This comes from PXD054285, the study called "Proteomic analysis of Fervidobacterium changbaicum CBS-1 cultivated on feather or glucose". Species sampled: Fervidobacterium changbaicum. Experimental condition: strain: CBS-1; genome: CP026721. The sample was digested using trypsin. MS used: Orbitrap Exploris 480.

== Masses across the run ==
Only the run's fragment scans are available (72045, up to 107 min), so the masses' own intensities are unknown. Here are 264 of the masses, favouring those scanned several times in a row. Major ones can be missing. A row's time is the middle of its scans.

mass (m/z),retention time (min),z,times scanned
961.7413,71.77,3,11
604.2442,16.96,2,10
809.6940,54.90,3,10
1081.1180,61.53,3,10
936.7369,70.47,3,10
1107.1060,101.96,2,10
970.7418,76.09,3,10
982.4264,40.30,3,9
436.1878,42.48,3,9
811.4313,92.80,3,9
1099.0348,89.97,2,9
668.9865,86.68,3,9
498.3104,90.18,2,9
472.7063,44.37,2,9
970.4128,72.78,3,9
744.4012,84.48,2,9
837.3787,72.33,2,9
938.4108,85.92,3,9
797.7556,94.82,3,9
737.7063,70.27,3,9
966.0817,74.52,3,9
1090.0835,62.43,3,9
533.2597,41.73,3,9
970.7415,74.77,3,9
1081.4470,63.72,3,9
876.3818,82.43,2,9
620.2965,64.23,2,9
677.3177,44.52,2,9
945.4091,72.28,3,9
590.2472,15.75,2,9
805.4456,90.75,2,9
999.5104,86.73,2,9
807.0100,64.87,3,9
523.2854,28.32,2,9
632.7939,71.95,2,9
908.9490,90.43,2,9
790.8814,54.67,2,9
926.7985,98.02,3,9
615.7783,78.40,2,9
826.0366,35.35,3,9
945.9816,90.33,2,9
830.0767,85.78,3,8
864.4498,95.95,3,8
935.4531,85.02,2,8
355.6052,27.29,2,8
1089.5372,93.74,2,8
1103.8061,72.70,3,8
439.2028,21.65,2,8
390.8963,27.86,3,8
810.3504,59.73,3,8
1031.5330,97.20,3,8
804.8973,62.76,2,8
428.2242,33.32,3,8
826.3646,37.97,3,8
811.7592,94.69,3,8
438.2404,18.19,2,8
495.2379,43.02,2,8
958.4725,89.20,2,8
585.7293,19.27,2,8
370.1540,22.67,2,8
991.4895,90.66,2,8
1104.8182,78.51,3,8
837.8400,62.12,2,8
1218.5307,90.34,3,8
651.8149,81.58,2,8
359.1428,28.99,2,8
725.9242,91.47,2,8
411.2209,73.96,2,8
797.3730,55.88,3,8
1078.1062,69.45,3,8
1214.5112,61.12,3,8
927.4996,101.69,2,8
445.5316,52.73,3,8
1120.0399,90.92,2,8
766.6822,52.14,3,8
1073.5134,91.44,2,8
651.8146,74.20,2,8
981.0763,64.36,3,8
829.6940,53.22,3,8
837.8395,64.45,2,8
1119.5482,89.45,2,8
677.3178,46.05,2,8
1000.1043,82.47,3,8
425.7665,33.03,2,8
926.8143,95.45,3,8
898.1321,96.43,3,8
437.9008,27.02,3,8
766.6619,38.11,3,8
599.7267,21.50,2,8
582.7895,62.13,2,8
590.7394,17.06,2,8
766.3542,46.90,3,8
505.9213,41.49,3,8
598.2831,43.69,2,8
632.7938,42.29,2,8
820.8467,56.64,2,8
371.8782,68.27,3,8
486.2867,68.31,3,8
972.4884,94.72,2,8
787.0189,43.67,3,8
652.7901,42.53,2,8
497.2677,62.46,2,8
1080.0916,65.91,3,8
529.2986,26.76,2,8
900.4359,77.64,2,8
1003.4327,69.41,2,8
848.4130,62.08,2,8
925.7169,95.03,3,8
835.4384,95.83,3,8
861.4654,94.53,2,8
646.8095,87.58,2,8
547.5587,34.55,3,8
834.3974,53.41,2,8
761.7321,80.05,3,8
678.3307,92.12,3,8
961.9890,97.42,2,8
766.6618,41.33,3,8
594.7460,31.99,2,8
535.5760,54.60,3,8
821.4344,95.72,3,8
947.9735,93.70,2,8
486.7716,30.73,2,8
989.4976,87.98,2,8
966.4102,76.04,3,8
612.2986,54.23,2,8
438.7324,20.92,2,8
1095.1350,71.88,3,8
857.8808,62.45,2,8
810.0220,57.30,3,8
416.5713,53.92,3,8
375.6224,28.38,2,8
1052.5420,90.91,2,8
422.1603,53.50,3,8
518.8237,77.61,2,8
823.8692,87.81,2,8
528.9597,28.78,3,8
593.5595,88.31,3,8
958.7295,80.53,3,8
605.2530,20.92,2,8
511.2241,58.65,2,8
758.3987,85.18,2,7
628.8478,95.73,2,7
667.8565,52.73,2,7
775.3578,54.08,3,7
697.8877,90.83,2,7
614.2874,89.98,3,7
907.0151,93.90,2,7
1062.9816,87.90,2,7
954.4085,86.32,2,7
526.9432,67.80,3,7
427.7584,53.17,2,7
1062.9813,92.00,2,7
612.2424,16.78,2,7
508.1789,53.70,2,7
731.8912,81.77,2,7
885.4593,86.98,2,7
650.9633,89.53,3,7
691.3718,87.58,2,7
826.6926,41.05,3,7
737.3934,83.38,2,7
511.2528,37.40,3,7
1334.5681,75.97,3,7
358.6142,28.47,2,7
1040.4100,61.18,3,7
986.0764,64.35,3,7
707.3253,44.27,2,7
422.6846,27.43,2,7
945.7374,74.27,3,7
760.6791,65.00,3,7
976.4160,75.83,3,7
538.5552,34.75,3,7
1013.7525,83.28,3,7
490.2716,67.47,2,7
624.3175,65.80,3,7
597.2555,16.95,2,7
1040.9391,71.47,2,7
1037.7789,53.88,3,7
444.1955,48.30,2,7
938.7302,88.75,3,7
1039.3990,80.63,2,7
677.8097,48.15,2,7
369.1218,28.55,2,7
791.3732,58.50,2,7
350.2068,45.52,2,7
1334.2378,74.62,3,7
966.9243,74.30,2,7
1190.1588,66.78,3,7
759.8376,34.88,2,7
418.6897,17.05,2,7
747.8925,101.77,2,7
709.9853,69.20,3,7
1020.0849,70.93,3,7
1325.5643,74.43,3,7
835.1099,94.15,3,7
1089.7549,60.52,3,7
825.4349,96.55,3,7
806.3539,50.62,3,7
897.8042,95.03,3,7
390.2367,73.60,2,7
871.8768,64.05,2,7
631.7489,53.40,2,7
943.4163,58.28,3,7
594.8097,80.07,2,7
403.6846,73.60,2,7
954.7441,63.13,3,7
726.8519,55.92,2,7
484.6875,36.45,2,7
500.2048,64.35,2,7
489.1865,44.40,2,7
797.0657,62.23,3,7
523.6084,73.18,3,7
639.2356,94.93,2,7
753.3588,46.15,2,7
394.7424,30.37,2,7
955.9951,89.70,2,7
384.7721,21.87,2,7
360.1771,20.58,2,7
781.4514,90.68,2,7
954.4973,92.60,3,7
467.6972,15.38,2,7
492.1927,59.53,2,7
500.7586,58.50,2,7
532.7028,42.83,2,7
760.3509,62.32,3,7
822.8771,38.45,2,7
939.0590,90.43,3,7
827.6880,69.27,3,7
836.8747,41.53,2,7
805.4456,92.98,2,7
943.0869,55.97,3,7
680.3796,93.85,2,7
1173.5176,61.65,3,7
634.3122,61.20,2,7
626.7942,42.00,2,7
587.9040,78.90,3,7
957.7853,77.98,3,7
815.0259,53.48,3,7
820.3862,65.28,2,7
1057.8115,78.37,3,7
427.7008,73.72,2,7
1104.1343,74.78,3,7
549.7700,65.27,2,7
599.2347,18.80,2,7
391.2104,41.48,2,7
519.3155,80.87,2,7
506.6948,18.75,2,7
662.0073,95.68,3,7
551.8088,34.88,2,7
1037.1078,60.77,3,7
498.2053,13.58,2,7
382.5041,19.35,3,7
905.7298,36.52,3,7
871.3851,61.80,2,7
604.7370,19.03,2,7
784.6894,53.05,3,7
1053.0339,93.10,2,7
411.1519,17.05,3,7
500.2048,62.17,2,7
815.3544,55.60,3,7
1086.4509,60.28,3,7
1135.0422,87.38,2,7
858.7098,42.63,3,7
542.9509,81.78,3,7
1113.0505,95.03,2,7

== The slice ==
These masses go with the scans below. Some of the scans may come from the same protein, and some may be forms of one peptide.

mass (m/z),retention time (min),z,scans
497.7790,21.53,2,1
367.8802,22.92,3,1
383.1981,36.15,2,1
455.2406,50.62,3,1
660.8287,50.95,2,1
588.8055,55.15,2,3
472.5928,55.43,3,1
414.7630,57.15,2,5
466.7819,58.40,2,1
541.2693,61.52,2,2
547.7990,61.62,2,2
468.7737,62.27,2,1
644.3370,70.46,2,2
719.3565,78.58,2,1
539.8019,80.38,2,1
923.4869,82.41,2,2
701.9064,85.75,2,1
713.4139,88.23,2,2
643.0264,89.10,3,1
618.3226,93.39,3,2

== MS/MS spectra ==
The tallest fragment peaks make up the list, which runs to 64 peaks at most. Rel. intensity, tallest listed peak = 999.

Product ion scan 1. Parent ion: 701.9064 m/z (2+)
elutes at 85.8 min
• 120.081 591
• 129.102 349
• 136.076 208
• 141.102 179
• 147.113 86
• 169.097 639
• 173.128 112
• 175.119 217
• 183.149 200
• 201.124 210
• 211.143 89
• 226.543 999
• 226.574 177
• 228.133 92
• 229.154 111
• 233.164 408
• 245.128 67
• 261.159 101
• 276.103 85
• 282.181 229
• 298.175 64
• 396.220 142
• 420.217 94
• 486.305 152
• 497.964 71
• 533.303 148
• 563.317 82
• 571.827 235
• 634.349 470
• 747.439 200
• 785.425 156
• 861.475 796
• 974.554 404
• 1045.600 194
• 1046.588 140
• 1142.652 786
Candidates:
  IFPAINITLSGTR [0.99]
From: Transcription termination factor Rho (rho, A0ABX5QQK2)
What each peak is:
- y1, 175.119
- y4, 420.217
- y5, 533.303
- y6, 634.349
- y7, 747.439
- y8, 861.475
- y9, 974.554
- y10, 1045.600
- y11, 1142.652
- y11^2, 571.827
- b2, 261.159
- y11-17^2, 563.317
- a2, 233.164
- internal PA-28, 141.102
- internal PA, 169.097
- internal LS-28, 173.128
- internal LS, 201.124
- internal IN, 228.133
- internal FP, 245.128
- internal PAI, 282.181
- internal PAIN, 396.220
- Imm-F, 120.081

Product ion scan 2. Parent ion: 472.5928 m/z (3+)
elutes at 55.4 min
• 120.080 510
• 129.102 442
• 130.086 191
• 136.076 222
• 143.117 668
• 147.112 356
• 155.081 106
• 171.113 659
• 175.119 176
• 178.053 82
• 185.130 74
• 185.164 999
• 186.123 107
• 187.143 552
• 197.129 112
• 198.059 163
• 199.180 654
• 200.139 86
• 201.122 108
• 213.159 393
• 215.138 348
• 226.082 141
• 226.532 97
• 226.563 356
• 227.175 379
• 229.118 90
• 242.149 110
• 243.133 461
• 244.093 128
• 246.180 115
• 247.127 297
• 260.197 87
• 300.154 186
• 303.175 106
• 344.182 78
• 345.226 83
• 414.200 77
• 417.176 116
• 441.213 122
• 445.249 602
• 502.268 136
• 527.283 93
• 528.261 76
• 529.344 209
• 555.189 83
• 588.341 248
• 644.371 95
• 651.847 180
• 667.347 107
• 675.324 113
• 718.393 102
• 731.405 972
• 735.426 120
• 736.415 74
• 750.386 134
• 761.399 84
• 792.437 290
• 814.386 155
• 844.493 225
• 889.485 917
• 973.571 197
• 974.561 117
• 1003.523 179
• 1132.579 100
Candidates:
  IGLENPGFDGLRK [0.99]
From: Dihydroorotate dehydrogenase (CBS1_01835, A0ABX5QR67)
What each peak is:
- y1, 147.112
- y5, 588.341
- y6, 735.426
- y7, 792.437
- y8, 889.485
- y8^2, 445.249
- y9, 1003.523
- y9^2, 502.268
- y10, 1132.579
- y12^2, 651.847
- b2, 171.113
- b5, 527.283
- y1-18, 129.102
- y1-17, 130.086
- y3-17^2, 200.139
- y6-17, 718.393
- a2, 143.117
- internal GLE, 300.154
- internal GLEN, 414.200
- internal PGFD, 417.176
- Imm-F, 120.080

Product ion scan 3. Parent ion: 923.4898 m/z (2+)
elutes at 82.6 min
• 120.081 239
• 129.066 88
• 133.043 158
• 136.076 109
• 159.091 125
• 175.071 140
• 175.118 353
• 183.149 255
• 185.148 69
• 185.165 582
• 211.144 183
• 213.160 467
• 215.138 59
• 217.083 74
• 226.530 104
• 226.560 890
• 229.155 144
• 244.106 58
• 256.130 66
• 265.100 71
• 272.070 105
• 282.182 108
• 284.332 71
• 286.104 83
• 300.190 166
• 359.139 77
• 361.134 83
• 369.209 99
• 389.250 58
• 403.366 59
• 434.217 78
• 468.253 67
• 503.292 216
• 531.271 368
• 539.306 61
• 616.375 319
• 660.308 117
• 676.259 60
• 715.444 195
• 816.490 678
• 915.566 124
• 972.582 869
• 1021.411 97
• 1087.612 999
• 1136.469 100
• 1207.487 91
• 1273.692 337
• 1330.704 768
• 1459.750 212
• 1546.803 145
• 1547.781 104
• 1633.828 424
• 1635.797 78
Candidates:
  IVSSEGWDGVTVINTIR [0.99]
From: Dihydroorotate dehydrogenase (CBS1_01835, A0ABX5QR67)
What each peak is:
- y1, 175.118
- y3, 389.250
- y4, 503.292
- y5, 616.375
- y6, 715.444
- y7, 816.490
- y8, 915.566
- y9, 972.582
- y10, 1087.612
- y11, 1273.692
- y12, 1330.704
- y13, 1459.750
- y14, 1546.803
- y15, 1633.828
- b2, 213.160
- b3, 300.190
- b3-18, 282.182
- b4-18, 369.209
- a2, 185.165
- internal SS, 175.071
- internal TI, 215.138
- internal SE, 217.083
- internal GW, 244.106
- internal SSEG, 361.134
- Imm-W, 159.091

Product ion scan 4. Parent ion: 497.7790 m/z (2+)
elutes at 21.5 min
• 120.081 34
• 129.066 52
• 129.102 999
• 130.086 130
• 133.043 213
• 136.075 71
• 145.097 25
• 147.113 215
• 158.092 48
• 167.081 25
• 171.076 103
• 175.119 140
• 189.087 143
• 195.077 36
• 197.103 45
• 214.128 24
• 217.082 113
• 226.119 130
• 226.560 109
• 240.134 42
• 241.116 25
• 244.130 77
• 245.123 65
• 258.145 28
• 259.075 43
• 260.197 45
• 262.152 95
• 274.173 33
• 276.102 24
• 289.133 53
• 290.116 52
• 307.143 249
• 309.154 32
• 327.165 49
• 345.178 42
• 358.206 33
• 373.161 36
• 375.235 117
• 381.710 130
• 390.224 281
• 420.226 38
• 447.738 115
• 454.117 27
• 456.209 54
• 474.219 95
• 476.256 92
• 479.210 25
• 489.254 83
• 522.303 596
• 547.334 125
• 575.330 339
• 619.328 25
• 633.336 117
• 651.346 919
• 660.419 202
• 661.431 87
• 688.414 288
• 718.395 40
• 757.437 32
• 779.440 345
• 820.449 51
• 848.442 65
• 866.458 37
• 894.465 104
Candidates:
  GRVYVIC[Carbamidomethyl]K [0.98]
From: Large ribosomal subunit protein bL36 (rpmJ, A0ABX5QSI2)
What each peak is:
- y1, 147.113
- y2, 307.143
- y3, 420.226
- b2, 214.128
- b4, 476.256
- b5, 575.330
- b6, 688.414
- b7, 848.442
- y1-18, 129.102
- y1-17, 130.086
- y2-18, 289.133
- y2-17, 290.116
- b2-17, 197.103
- a5, 547.334
- a6, 660.419
- a7, 820.449
- Imm-C(cam), 133.043
- Imm-Y, 136.075
Looks chimeric with: TDKEFLSR (2+), giving y1 175.119, b2 217.082, y2 262.152, b3 345.178, y3 375.235, b4 474.219, y4 522.303, y5 651.346, y6 779.440, y7 894.465

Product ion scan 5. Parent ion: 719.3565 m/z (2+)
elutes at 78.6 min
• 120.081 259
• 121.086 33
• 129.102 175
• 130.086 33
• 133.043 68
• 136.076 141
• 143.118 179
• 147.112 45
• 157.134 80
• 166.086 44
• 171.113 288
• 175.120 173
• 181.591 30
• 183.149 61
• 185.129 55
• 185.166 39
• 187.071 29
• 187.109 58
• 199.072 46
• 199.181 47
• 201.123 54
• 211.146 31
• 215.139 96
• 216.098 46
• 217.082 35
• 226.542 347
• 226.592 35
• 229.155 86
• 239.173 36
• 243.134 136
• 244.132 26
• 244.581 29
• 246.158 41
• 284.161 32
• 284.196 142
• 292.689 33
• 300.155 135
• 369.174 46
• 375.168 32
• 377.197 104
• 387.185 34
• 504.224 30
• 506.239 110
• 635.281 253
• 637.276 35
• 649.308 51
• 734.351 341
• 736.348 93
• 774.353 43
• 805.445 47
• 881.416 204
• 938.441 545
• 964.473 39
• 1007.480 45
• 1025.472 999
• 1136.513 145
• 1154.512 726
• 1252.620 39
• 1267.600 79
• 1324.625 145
Candidates:
  LGIESGFVEEMAR [0.99]
From: Dihydroorotate dehydrogenase (CBS1_01835, A0ABX5QR67)
What each peak is:
- y1, 175.120
- y2, 246.158
- y3, 377.197
- y4, 506.239
- y5, 635.281
- y6, 734.351
- y7, 881.416
- y8, 938.441
- y9, 1025.472
- y10, 1154.512
- y11, 1267.600
- y12, 1324.625
- b2, 171.113
- b3, 284.196
- y10-18, 1136.513
- a2, 143.118
- internal ES-18, 199.072
- internal IE-28, 215.139
- internal ES, 217.082
- internal IE, 243.134
- internal GIE, 300.155
- internal GIES, 387.185
- Imm-F, 120.081
- Imm-F iso1, 121.086

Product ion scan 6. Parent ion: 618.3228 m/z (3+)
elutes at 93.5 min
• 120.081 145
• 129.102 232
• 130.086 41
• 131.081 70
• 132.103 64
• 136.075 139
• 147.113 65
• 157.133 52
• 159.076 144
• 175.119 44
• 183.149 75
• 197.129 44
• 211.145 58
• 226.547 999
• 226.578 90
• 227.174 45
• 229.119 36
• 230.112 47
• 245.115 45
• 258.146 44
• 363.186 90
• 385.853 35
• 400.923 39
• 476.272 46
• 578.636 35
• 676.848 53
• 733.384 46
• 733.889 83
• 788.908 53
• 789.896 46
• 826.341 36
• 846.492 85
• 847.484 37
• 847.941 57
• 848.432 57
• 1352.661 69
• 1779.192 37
Candidates:
  TGTQIDDYLKEILSEK [0.90]
From: Alpha-glucosidase/alpha-galactosidase (CBS1_03085, A0ABX5QQW6)
What each peak is:
- y1, 147.113
- y3, 363.186
- y4, 476.272
- y7, 846.492
- y11^2, 676.848
- y12^2, 733.384
- y14^2, 847.941
- b2, 159.076
- y1-18, 129.102
- y1-17, 130.086
- y2-18, 258.146
- y13-17^2, 788.908
- a2, 131.081
- Imm-Y, 136.075

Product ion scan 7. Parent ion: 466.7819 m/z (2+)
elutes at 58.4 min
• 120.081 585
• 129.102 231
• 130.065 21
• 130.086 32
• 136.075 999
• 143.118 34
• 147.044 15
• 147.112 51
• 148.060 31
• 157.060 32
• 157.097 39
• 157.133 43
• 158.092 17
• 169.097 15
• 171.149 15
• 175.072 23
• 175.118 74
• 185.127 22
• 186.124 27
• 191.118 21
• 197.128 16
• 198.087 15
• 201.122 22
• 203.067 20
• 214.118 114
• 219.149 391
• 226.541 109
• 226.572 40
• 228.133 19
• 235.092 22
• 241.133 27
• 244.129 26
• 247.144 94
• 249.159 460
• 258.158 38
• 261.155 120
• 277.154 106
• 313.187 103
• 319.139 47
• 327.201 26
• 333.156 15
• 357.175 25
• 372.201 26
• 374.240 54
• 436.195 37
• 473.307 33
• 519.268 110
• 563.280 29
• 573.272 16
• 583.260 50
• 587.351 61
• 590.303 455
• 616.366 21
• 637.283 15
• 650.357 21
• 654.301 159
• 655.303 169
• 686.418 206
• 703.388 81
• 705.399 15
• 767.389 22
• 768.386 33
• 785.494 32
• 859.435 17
Candidates:
  FVVNVLNK [0.99]
From: Alpha-glucosidase/alpha-galactosidase (CBS1_03085, A0ABX5QQW6)
What each peak is:
- y1, 147.112
- y2, 261.155
- y3, 374.240
- y4, 473.307
- y5, 587.351
- y6, 686.418
- y7, 785.494
- b2, 247.144
- y1-18, 129.102
- y1-17, 130.086
- y2-17, 244.129
- a2, 219.149
- internal VVN, 313.187
- internal NVL, 327.201
- Imm-F, 120.081

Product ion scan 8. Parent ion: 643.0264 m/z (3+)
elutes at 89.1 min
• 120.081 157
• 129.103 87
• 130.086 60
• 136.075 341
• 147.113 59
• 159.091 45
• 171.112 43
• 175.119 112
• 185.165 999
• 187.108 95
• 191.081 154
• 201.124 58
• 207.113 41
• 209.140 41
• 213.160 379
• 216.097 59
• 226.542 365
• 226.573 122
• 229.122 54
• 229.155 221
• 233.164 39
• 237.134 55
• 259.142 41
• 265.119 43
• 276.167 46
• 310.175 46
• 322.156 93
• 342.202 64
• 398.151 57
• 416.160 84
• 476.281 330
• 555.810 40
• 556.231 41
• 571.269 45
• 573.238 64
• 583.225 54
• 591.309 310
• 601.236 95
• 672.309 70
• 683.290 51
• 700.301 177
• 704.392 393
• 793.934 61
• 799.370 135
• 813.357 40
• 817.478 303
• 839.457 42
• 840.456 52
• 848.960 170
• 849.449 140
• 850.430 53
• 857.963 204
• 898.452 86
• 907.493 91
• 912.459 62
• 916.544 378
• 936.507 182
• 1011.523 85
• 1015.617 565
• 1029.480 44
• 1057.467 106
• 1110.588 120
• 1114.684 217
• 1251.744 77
Candidates:
  LVEYGNHVVVLLDSLTR [0.99]
From: Transcription termination factor Rho (rho, A0ABX5QQK2)
What each peak is:
- y1, 175.119
- y2, 276.167
- y4, 476.281
- y5, 591.309
- y6, 704.392
- y7, 817.478
- y8, 916.544
- y9, 1015.617
- y10, 1114.684
- y11, 1251.744
- y15^2, 857.963
- y16^2, 907.493
- b2, 213.160
- b3, 342.202
- b8, 912.459
- b9, 1011.523
- b10, 1110.588
- y2-17, 259.142
- y15-18^2, 848.960
- y15-17^2, 849.449
- a2, 185.165
- internal SL, 201.124
- internal HV-28, 209.140
- internal HV, 237.134
- Imm-Y, 136.075

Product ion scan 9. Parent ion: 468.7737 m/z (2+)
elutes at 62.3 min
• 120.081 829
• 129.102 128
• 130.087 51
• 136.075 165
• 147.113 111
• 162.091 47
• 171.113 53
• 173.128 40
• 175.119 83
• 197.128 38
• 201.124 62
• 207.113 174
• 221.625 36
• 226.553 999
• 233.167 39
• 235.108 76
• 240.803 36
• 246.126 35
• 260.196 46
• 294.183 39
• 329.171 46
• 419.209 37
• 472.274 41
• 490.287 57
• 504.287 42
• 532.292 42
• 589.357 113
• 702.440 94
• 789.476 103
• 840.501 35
Candidates:
  FSIVETIK [0.99]
From: Alpha-glucosidase/alpha-galactosidase (CBS1_03085, A0ABX5QQW6)
What each peak is:
- y1, 147.113
- y2, 260.196
- y4, 490.287
- y5, 589.357
- y6, 702.440
- y7, 789.476
- b2, 235.108
- y1-18, 129.102
- y1-17, 130.087
- y4-18, 472.274
- a2, 207.113
- internal SI-28, 173.128
- internal SI, 201.124
- Imm-F, 120.081

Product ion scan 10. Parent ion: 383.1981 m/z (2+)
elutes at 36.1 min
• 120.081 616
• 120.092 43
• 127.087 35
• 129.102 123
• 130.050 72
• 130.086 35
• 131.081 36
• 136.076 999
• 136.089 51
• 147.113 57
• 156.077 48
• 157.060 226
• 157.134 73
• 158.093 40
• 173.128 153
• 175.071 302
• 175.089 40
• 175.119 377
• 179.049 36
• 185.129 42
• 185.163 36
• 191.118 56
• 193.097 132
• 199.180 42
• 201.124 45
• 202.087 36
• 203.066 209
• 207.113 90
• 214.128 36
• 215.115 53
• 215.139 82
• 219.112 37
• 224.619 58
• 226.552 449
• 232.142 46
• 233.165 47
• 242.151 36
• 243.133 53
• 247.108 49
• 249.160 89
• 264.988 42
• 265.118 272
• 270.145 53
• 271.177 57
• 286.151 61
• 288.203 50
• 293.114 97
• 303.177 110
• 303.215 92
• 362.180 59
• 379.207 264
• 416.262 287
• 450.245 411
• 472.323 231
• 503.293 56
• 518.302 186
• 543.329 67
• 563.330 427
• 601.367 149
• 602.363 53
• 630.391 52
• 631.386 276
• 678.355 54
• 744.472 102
Candidates:
  SDLAFGR [0.99]
From: 23S rRNA (Uracil(1939)-C(5))-methyltransferase RlmD (CBS1_09735, A0ABX5QTT3)
What each peak is:
- y1, 175.119
- y2, 232.142
- y3, 379.207
- y4, 450.245
- y5, 563.330
- y6, 678.355
- b2, 203.066
- y1-17, 158.093
- y2-18, 214.128
- y2-17, 215.115
- y3-17, 362.180
- a2, 175.071
- Imm-F, 120.081

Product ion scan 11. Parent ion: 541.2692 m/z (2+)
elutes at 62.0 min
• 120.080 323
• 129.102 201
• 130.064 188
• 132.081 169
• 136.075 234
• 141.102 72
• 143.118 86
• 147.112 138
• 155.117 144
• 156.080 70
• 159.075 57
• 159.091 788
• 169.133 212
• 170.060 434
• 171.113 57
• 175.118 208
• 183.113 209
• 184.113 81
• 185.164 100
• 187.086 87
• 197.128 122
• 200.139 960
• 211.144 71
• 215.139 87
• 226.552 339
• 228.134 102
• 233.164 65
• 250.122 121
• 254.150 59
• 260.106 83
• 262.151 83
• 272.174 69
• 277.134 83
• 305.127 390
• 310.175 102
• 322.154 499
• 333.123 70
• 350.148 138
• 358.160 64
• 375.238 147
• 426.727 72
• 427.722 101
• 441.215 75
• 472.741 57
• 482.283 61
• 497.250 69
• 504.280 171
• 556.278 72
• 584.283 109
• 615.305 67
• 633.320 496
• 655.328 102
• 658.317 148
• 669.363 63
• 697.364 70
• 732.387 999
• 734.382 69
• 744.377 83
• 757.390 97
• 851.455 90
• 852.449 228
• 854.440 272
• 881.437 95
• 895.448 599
Candidates:
  WYVEELSR [0.99]
From: Alpha-glucosidase/alpha-galactosidase (CBS1_03085, A0ABX5QQW6)
What each peak is:
- y1, 175.118
- y2, 262.151
- y3, 375.238
- y4, 504.280
- y5, 633.320
- y6, 732.387
- y7, 895.448
- b2, 350.148
- y5-18, 615.305
- a2, 322.154
- internal VEE, 358.160
- Imm-Y, 136.075
- Imm-W, 159.091

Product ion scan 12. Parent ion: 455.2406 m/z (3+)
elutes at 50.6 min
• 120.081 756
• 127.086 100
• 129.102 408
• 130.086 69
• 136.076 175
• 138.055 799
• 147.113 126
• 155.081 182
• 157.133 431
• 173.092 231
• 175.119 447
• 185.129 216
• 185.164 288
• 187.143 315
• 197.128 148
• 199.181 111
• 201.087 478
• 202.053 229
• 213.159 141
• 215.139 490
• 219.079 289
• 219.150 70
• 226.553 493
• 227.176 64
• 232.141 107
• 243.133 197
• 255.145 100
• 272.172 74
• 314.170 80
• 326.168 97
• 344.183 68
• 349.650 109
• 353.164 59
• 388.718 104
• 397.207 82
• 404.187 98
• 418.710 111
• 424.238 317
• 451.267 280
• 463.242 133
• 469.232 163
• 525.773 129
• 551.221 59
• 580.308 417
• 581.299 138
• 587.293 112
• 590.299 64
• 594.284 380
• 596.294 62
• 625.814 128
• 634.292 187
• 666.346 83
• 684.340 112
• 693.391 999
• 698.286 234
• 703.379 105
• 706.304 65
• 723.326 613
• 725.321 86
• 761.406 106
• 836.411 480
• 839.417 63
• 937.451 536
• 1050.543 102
Candidates:
  IAELTLEMC[Carbamidomethyl]KR [0.99]
From: Transcription termination factor Rho (rho, A0ABX5QQK2)
What each peak is:
- y1, 175.119
- y3, 463.242
- y4, 594.284
- y5, 723.326
- y6, 836.411
- y6^2, 418.710
- y7, 937.451
- y7^2, 469.232
- y8, 1050.543
- y8^2, 525.773
- y9^2, 590.299
- y10^2, 625.814
- b2, 185.129
- b3, 314.170
- y5-17, 706.304
- y5-18^2, 353.164
- a2, 157.133
- internal ELT-18, 326.168
- internal ELT, 344.183

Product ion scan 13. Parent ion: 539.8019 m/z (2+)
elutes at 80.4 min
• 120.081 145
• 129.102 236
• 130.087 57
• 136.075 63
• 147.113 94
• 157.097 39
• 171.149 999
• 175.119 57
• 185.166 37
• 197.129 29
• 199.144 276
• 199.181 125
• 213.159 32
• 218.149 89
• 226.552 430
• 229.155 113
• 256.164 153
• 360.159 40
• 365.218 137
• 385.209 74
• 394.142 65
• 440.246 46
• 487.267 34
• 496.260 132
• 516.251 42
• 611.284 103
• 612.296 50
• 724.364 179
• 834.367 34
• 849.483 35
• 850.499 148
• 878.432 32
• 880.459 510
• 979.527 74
Candidates:
  VVGVIDMFAK [0.99]
From: Alpha-glucosidase/alpha-galactosidase (CBS1_03085, A0ABX5QQW6)
What each peak is:
- y1, 147.113
- y2, 218.149
- y3, 365.218
- y4, 496.260
- y5, 611.284
- y6, 724.364
- y8, 880.459
- y9, 979.527
- b2, 199.144
- b3, 256.164
- y1-18, 129.102
- y1-17, 130.087
- a2, 171.149
- internal VG, 157.097
- internal VI-28, 185.166
- internal VI, 213.159
- internal IDM, 360.159
- internal GVID, 385.209
- internal DMF, 394.142
- Imm-F, 120.081

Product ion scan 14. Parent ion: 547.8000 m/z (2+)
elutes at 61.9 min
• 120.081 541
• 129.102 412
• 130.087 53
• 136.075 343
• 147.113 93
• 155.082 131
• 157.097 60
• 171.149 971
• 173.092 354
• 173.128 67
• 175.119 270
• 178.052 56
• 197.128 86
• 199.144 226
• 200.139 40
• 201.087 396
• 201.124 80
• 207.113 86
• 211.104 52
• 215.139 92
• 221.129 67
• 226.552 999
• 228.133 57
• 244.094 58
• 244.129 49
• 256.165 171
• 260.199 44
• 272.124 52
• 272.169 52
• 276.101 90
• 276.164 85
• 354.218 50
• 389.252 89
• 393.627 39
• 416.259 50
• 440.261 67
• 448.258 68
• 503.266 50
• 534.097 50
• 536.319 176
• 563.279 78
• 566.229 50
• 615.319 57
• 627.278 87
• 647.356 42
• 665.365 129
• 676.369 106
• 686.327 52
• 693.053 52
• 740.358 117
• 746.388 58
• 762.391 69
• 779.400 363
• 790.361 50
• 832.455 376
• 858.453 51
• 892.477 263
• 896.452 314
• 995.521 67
Compared with scan 13, this peptide measures about 16.00 Da heavier. The peaks in common include that scan's b2, b3 and y1. Shifted by that mass: scan 13's y5 to 627.278, y6 to 740.358, y8 to 896.452, y9 to 995.521.
Candidates:
  VVGVIDM[Oxidation]FAK [0.99]
From: Alpha-glucosidase/alpha-galactosidase (CBS1_03085, A0ABX5QQW6)
What each peak is:
- y1, 147.113
- y5, 627.278
- y6, 740.358
- y8, 896.452
- y9, 995.521
- b2, 199.144
- b3, 256.165
- y1-18, 129.102
- y1-17, 130.087
- y2-18, 200.139
- y2-17, 201.124
- y4-64, 448.258
- y5-64, 563.279
- y6-64, 676.369
- y8-64, 832.455
- a2, 171.149
- Imm-F, 120.081

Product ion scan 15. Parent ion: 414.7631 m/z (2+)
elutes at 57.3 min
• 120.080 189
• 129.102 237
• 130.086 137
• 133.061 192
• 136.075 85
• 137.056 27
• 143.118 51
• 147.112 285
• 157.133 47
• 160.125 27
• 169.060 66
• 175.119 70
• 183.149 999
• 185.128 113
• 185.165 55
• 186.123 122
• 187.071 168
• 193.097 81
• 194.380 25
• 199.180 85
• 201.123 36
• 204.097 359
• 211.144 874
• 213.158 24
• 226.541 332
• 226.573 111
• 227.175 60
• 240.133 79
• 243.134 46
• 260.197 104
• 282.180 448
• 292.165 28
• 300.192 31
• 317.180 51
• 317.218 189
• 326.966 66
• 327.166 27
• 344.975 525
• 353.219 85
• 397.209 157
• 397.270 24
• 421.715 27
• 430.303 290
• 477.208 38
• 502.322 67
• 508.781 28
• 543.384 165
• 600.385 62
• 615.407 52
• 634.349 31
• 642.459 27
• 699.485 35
Candidates:
  EGVILGLK [0.99]
From: 23S rRNA (Uracil(1939)-C(5))-methyltransferase RlmD (CBS1_09735, A0ABX5QTT3)
What each peak is:
- y1, 147.112
- y2, 260.197
- y3, 317.218
- y4, 430.303
- y5, 543.384
- y6, 642.459
- y7, 699.485
- b2, 187.071
- y1-18, 129.102
- y1-17, 130.086
- y3-17, 300.192
- b2-18, 169.060

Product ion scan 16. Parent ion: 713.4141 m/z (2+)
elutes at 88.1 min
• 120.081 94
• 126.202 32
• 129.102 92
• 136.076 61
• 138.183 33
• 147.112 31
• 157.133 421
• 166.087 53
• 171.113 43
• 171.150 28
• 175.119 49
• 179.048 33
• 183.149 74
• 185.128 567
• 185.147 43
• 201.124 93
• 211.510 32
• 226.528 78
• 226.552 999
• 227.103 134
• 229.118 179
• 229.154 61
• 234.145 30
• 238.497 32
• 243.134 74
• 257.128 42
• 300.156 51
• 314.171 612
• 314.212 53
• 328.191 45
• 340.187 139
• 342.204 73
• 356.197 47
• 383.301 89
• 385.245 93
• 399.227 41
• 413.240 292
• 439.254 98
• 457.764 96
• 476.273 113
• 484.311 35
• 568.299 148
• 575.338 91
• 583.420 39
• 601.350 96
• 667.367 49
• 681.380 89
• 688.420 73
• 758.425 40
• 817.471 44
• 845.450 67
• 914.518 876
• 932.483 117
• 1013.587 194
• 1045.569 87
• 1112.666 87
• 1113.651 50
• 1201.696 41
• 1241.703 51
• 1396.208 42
Candidates:
  ALEVVPEIVELSK [0.99]
From: 23S rRNA (Uracil(1939)-C(5))-methyltransferase RlmD (CBS1_09735, A0ABX5QTT3)
What each peak is:
- y1, 147.112
- y2, 234.145
- y4, 476.273
- y5, 575.338
- y6, 688.420
- y7, 817.471
- y8, 914.518
- y8^2, 457.764
- y9, 1013.587
- y10, 1112.666
- y11, 1241.703
- b2, 185.128
- b3, 314.171
- b4, 413.240
- y1-18, 129.102
- a2, 157.133
- a4, 385.245
- internal LS, 201.124
- internal PE, 227.103
- internal EV, 229.118
- internal LE, 243.134
- internal PEI, 340.187
- internal LEV, 342.204
- internal VPEI, 439.254
- internal PEIVE, 568.299
- internal PEIVEL, 681.380

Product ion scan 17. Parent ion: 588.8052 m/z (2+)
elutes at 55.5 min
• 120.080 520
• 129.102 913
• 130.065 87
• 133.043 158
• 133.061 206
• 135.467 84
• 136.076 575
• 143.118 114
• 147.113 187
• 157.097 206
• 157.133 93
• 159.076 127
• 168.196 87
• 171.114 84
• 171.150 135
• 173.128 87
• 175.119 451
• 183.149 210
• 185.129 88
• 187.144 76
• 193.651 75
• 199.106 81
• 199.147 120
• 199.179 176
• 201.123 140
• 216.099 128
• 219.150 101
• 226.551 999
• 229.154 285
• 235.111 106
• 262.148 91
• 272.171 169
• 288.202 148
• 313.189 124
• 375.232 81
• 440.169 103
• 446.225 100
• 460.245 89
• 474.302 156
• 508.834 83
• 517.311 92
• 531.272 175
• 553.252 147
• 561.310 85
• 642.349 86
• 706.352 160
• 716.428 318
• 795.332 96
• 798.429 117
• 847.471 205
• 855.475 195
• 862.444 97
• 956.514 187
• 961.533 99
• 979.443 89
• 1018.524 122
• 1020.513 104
Candidates:
  GTGNMELVLSR [0.99]
From: Transcription termination factor Rho (rho, A0ABX5QQK2)
What each peak is:
- y1, 175.119
- y2, 262.148
- y3, 375.232
- y4, 474.302
- y6, 716.428
- y7, 847.471
- y9, 1018.524
- b2, 159.076
- b3, 216.099

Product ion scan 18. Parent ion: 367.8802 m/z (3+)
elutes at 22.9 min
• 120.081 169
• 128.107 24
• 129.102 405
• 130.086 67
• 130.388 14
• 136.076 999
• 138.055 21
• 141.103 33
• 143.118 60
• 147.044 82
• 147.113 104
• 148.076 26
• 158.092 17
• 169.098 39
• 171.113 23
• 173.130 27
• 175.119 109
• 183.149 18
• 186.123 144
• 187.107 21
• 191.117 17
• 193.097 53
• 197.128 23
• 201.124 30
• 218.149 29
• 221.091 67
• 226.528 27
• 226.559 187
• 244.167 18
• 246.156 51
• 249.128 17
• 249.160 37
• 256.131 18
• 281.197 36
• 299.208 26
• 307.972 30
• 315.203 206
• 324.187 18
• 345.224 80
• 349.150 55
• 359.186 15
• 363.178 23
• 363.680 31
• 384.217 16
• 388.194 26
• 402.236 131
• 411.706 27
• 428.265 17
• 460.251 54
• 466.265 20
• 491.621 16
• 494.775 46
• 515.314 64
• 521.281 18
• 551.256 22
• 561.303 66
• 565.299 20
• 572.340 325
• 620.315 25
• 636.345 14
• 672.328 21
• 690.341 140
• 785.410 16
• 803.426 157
Candidates:
  IGKIETDVAR [0.99]
From: 23S rRNA (Uracil(1939)-C(5))-methyltransferase RlmD (CBS1_09735, A0ABX5QTT3)
What each peak is:
- y1, 175.119
- y2, 246.156
- y3, 345.224
- y4, 460.251
- y5, 561.303
- y6, 690.341
- y7, 803.426
- y8^2, 466.265
- y9^2, 494.775
- b2, 171.113
- b3, 299.208
- y1-17, 158.092
- y6-18, 672.328
- y7-18, 785.410
- b3-18, 281.197
- b3-18^2, 141.103
- a2, 143.118

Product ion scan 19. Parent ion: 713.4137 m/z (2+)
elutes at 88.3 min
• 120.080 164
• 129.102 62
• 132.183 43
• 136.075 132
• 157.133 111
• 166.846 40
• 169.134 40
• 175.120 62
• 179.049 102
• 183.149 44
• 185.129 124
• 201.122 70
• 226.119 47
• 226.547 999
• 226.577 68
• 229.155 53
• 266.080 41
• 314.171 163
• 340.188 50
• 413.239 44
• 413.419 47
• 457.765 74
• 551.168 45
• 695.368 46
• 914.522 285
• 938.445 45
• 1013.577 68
Same precursor as scan 16 and at about the same time. Shared peaks include that scan's b2, b3, b4, y8, y8^2 and y9.
Candidates:
  ALEVVPEIVELSK [0.90]
From: 23S rRNA (Uracil(1939)-C(5))-methyltransferase RlmD (CBS1_09735, A0ABX5QTT3)
What each peak is:
- y8, 914.522
- y8^2, 457.765
- y9, 1013.577
- b2, 185.129
- b3, 314.171
- b4, 413.239
- y1-18, 129.102
- a2, 157.133
- internal PEI, 340.188

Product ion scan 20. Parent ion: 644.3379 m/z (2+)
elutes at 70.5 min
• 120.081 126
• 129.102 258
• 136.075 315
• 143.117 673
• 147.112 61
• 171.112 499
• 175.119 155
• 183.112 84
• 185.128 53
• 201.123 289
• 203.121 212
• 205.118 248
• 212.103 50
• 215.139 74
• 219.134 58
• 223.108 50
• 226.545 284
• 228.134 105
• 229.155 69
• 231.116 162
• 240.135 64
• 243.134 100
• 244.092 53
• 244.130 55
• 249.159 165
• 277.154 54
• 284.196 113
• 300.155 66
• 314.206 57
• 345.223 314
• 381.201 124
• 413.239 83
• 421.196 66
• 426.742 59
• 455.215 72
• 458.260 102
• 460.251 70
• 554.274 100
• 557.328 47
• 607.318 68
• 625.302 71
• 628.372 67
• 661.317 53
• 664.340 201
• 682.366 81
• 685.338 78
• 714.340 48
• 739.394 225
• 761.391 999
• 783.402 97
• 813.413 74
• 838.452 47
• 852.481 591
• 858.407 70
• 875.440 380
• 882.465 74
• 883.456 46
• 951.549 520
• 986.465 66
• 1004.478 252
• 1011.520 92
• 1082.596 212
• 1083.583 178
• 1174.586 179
Compared with scan 2, this peptide measures about 128.10 Da lighter. Recurring here: that scan's b2. Shifted by that mass, divided by the ion's charge: that scan's y5 to 460.251 (y4 here), y6 to 607.318 (y5 here), y7 to 664.340 (y6 here), y8 to 761.391 (y7 here), y8^2 to 381.201 (y7^2 here).
Candidates:
  IGLENPGFDGLR [0.99]
From: Dihydroorotate dehydrogenase (CBS1_01835, A0ABX5QR67)
What each peak is:
- y1, 175.119
- y3, 345.223
- y4, 460.251
- y5, 607.318
- y6, 664.340
- y7, 761.391
- y7^2, 381.201
- y8, 875.440
- y9, 1004.478
- y11, 1174.586
- b2, 171.112
- b3, 284.196
- b4, 413.239
- y8-17, 858.407
- y9-18, 986.465
- a2, 143.117
- internal NP, 212.103
- internal LE-28, 215.139
- internal LE, 243.134
- internal EN, 244.092
- internal GLE, 300.155
- Imm-F, 120.081

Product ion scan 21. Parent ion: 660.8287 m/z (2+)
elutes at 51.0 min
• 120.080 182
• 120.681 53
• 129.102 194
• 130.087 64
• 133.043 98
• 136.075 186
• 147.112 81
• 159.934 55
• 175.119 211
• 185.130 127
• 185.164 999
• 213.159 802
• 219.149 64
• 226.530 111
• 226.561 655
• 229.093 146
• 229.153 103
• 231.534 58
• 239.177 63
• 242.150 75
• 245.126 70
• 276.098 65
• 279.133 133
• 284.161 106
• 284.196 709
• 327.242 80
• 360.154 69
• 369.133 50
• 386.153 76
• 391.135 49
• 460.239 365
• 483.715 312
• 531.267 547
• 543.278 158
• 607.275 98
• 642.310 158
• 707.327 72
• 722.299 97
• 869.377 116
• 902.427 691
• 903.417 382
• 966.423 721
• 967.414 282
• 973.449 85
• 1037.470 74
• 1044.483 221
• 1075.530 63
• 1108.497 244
Candidates:
  VIAAPFDM[Oxidation]PSEK [0.99]
From: Transcription termination factor Rho (rho, A0ABX5QQK2)
What each peak is:
- y1, 147.112
- y4, 460.239
- y5, 607.275
- y6, 722.299
- y7, 869.377
- y8, 966.423
- y8^2, 483.715
- y10, 1108.497
- b2, 213.159
- b3, 284.196
- y1-18, 129.102
- y1-17, 130.087
- y5-64, 543.278
- y8-64, 902.427
- a2, 185.164
- internal IA, 185.130
- internal PFD, 360.154
- Imm-F, 120.080

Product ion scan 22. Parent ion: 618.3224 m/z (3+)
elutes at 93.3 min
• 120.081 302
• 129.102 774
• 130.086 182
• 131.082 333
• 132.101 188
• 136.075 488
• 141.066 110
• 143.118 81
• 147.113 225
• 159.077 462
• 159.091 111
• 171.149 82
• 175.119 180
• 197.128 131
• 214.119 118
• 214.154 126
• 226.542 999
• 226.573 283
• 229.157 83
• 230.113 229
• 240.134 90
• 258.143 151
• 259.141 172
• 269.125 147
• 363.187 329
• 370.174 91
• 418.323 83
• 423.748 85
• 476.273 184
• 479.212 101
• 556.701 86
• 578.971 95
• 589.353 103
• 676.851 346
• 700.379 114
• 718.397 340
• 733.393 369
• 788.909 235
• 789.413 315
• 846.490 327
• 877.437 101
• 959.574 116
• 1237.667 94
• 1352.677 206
Same precursor as scan 6 and at about the same time. Recurring here: that scan's b2, y1, y3, y4, y7, y11^2 and y12^2.
Candidates:
  TGTQIDDYLKEILSEK [0.99]
From: Alpha-glucosidase/alpha-galactosidase (CBS1_03085, A0ABX5QQW6)
What each peak is:
- y1, 147.113
- y3, 363.187
- y4, 476.273
- y5, 589.353
- y6, 718.397
- y7, 846.490
- y7^2, 423.748
- y8, 959.574
- y10, 1237.667
- y11, 1352.677
- y11^2, 676.851
- y12^2, 733.393
- b2, 159.077
- b14^2, 789.413
- y1-18, 129.102
- y1-17, 130.086
- y2-18, 258.143
- y6-18, 700.379
- y13-17^2, 788.909
- b2-18, 141.066
- b4-18, 370.174
- a2, 131.082
- internal TQ, 230.113
- Imm-Y, 136.075

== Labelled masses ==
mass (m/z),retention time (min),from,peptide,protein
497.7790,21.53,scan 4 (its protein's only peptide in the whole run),GRVYVIC[Carbamidomethyl]K,rpmJ (rests on one peptide)
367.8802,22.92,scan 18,IGKIETDVAR,23S rRNA (Uracil(1939)-C(5))-methyltransferase RlmD (A0ABX5QTT3)
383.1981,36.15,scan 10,SDLAFGR,23S rRNA (Uracil(1939)-C(5))-methyltransferase RlmD (A0ABX5QTT3)
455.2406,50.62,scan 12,IAELTLEMC[Carbamidomethyl]KR,rho
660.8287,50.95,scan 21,VIAAPFDM[Oxidation]PSEK,rho
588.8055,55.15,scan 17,GTGNMELVLSR,rho
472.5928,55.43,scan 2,IGLENPGFDGLRK,Dihydroorotate dehydrogenase (A0ABX5QR67)
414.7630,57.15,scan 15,EGVILGLK,23S rRNA (Uracil(1939)-C(5))-methyltransferase RlmD (A0ABX5QTT3)
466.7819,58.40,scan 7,FVVNVLNK,Alpha-glucosidase/alpha-galactosidase (A0ABX5QQW6)
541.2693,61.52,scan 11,WYVEELSR,Alpha-glucosidase/alpha-galactosidase (A0ABX5QQW6)
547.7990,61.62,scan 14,VVGVIDM[Oxidation]FAK,Alpha-glucosidase/alpha-galactosidase (A0ABX5QQW6)
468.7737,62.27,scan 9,FSIVETIK,Alpha-glucosidase/alpha-galactosidase (A0ABX5QQW6)
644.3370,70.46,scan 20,IGLENPGFDGLR,Dihydroorotate dehydrogenase (A0ABX5QR67)
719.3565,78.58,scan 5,LGIESGFVEEMAR,Dihydroorotate dehydrogenase (A0ABX5QR67)
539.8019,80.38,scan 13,VVGVIDMFAK,Alpha-glucosidase/alpha-galactosidase (A0ABX5QQW6)
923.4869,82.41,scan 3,IVSSEGWDGVTVINTIR,Dihydroorotate dehydrogenase (A0ABX5QR67)
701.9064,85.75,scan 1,IFPAINITLSGTR,rho
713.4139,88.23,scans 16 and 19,ALEVVPEIVELSK,23S rRNA (Uracil(1939)-C(5))-methyltransferase RlmD (A0ABX5QTT3)
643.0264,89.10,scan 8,LVEYGNHVVVLLDSLTR,rho
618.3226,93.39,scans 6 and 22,TGTQIDDYLKEILSEK,Alpha-glucosidase/alpha-galactosidase (A0ABX5QQW6)

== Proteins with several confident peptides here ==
- Scans 1, 8, 12, 17 and 21: 5 peptides of Transcription termination factor Rho (rho, A0ABX5QQK2). These scans cover residues 227-238, 242-269, 337-347 and 354-366 of its 422 residues.
- Scans 2, 3, 5 and 20: 4 peptides of Dihydroorotate dehydrogenase (CBS1_01835, A0ABX5QR67). These scans cover residues 66-78 and 165-194 of its 279 residues.
- Scans 6, 7, 9, 11, 13, 14 and 22: 5 peptides of Alpha-glucosidase/alpha-galactosidase (CBS1_03085, A0ABX5QQW6). These scans cover residues 67-74, 297-314, 327-342 and 363-370 of its 469 residues.
- Scans 10, 15, 16, 18 and 19: 4 peptides of 23S rRNA (Uracil(1939)-C(5))-methyltransferase RlmD (CBS1_09735, A0ABX5QTT3). These scans cover residues 60-66, 116-125, 149-156 and 179-191 of its 457 residues.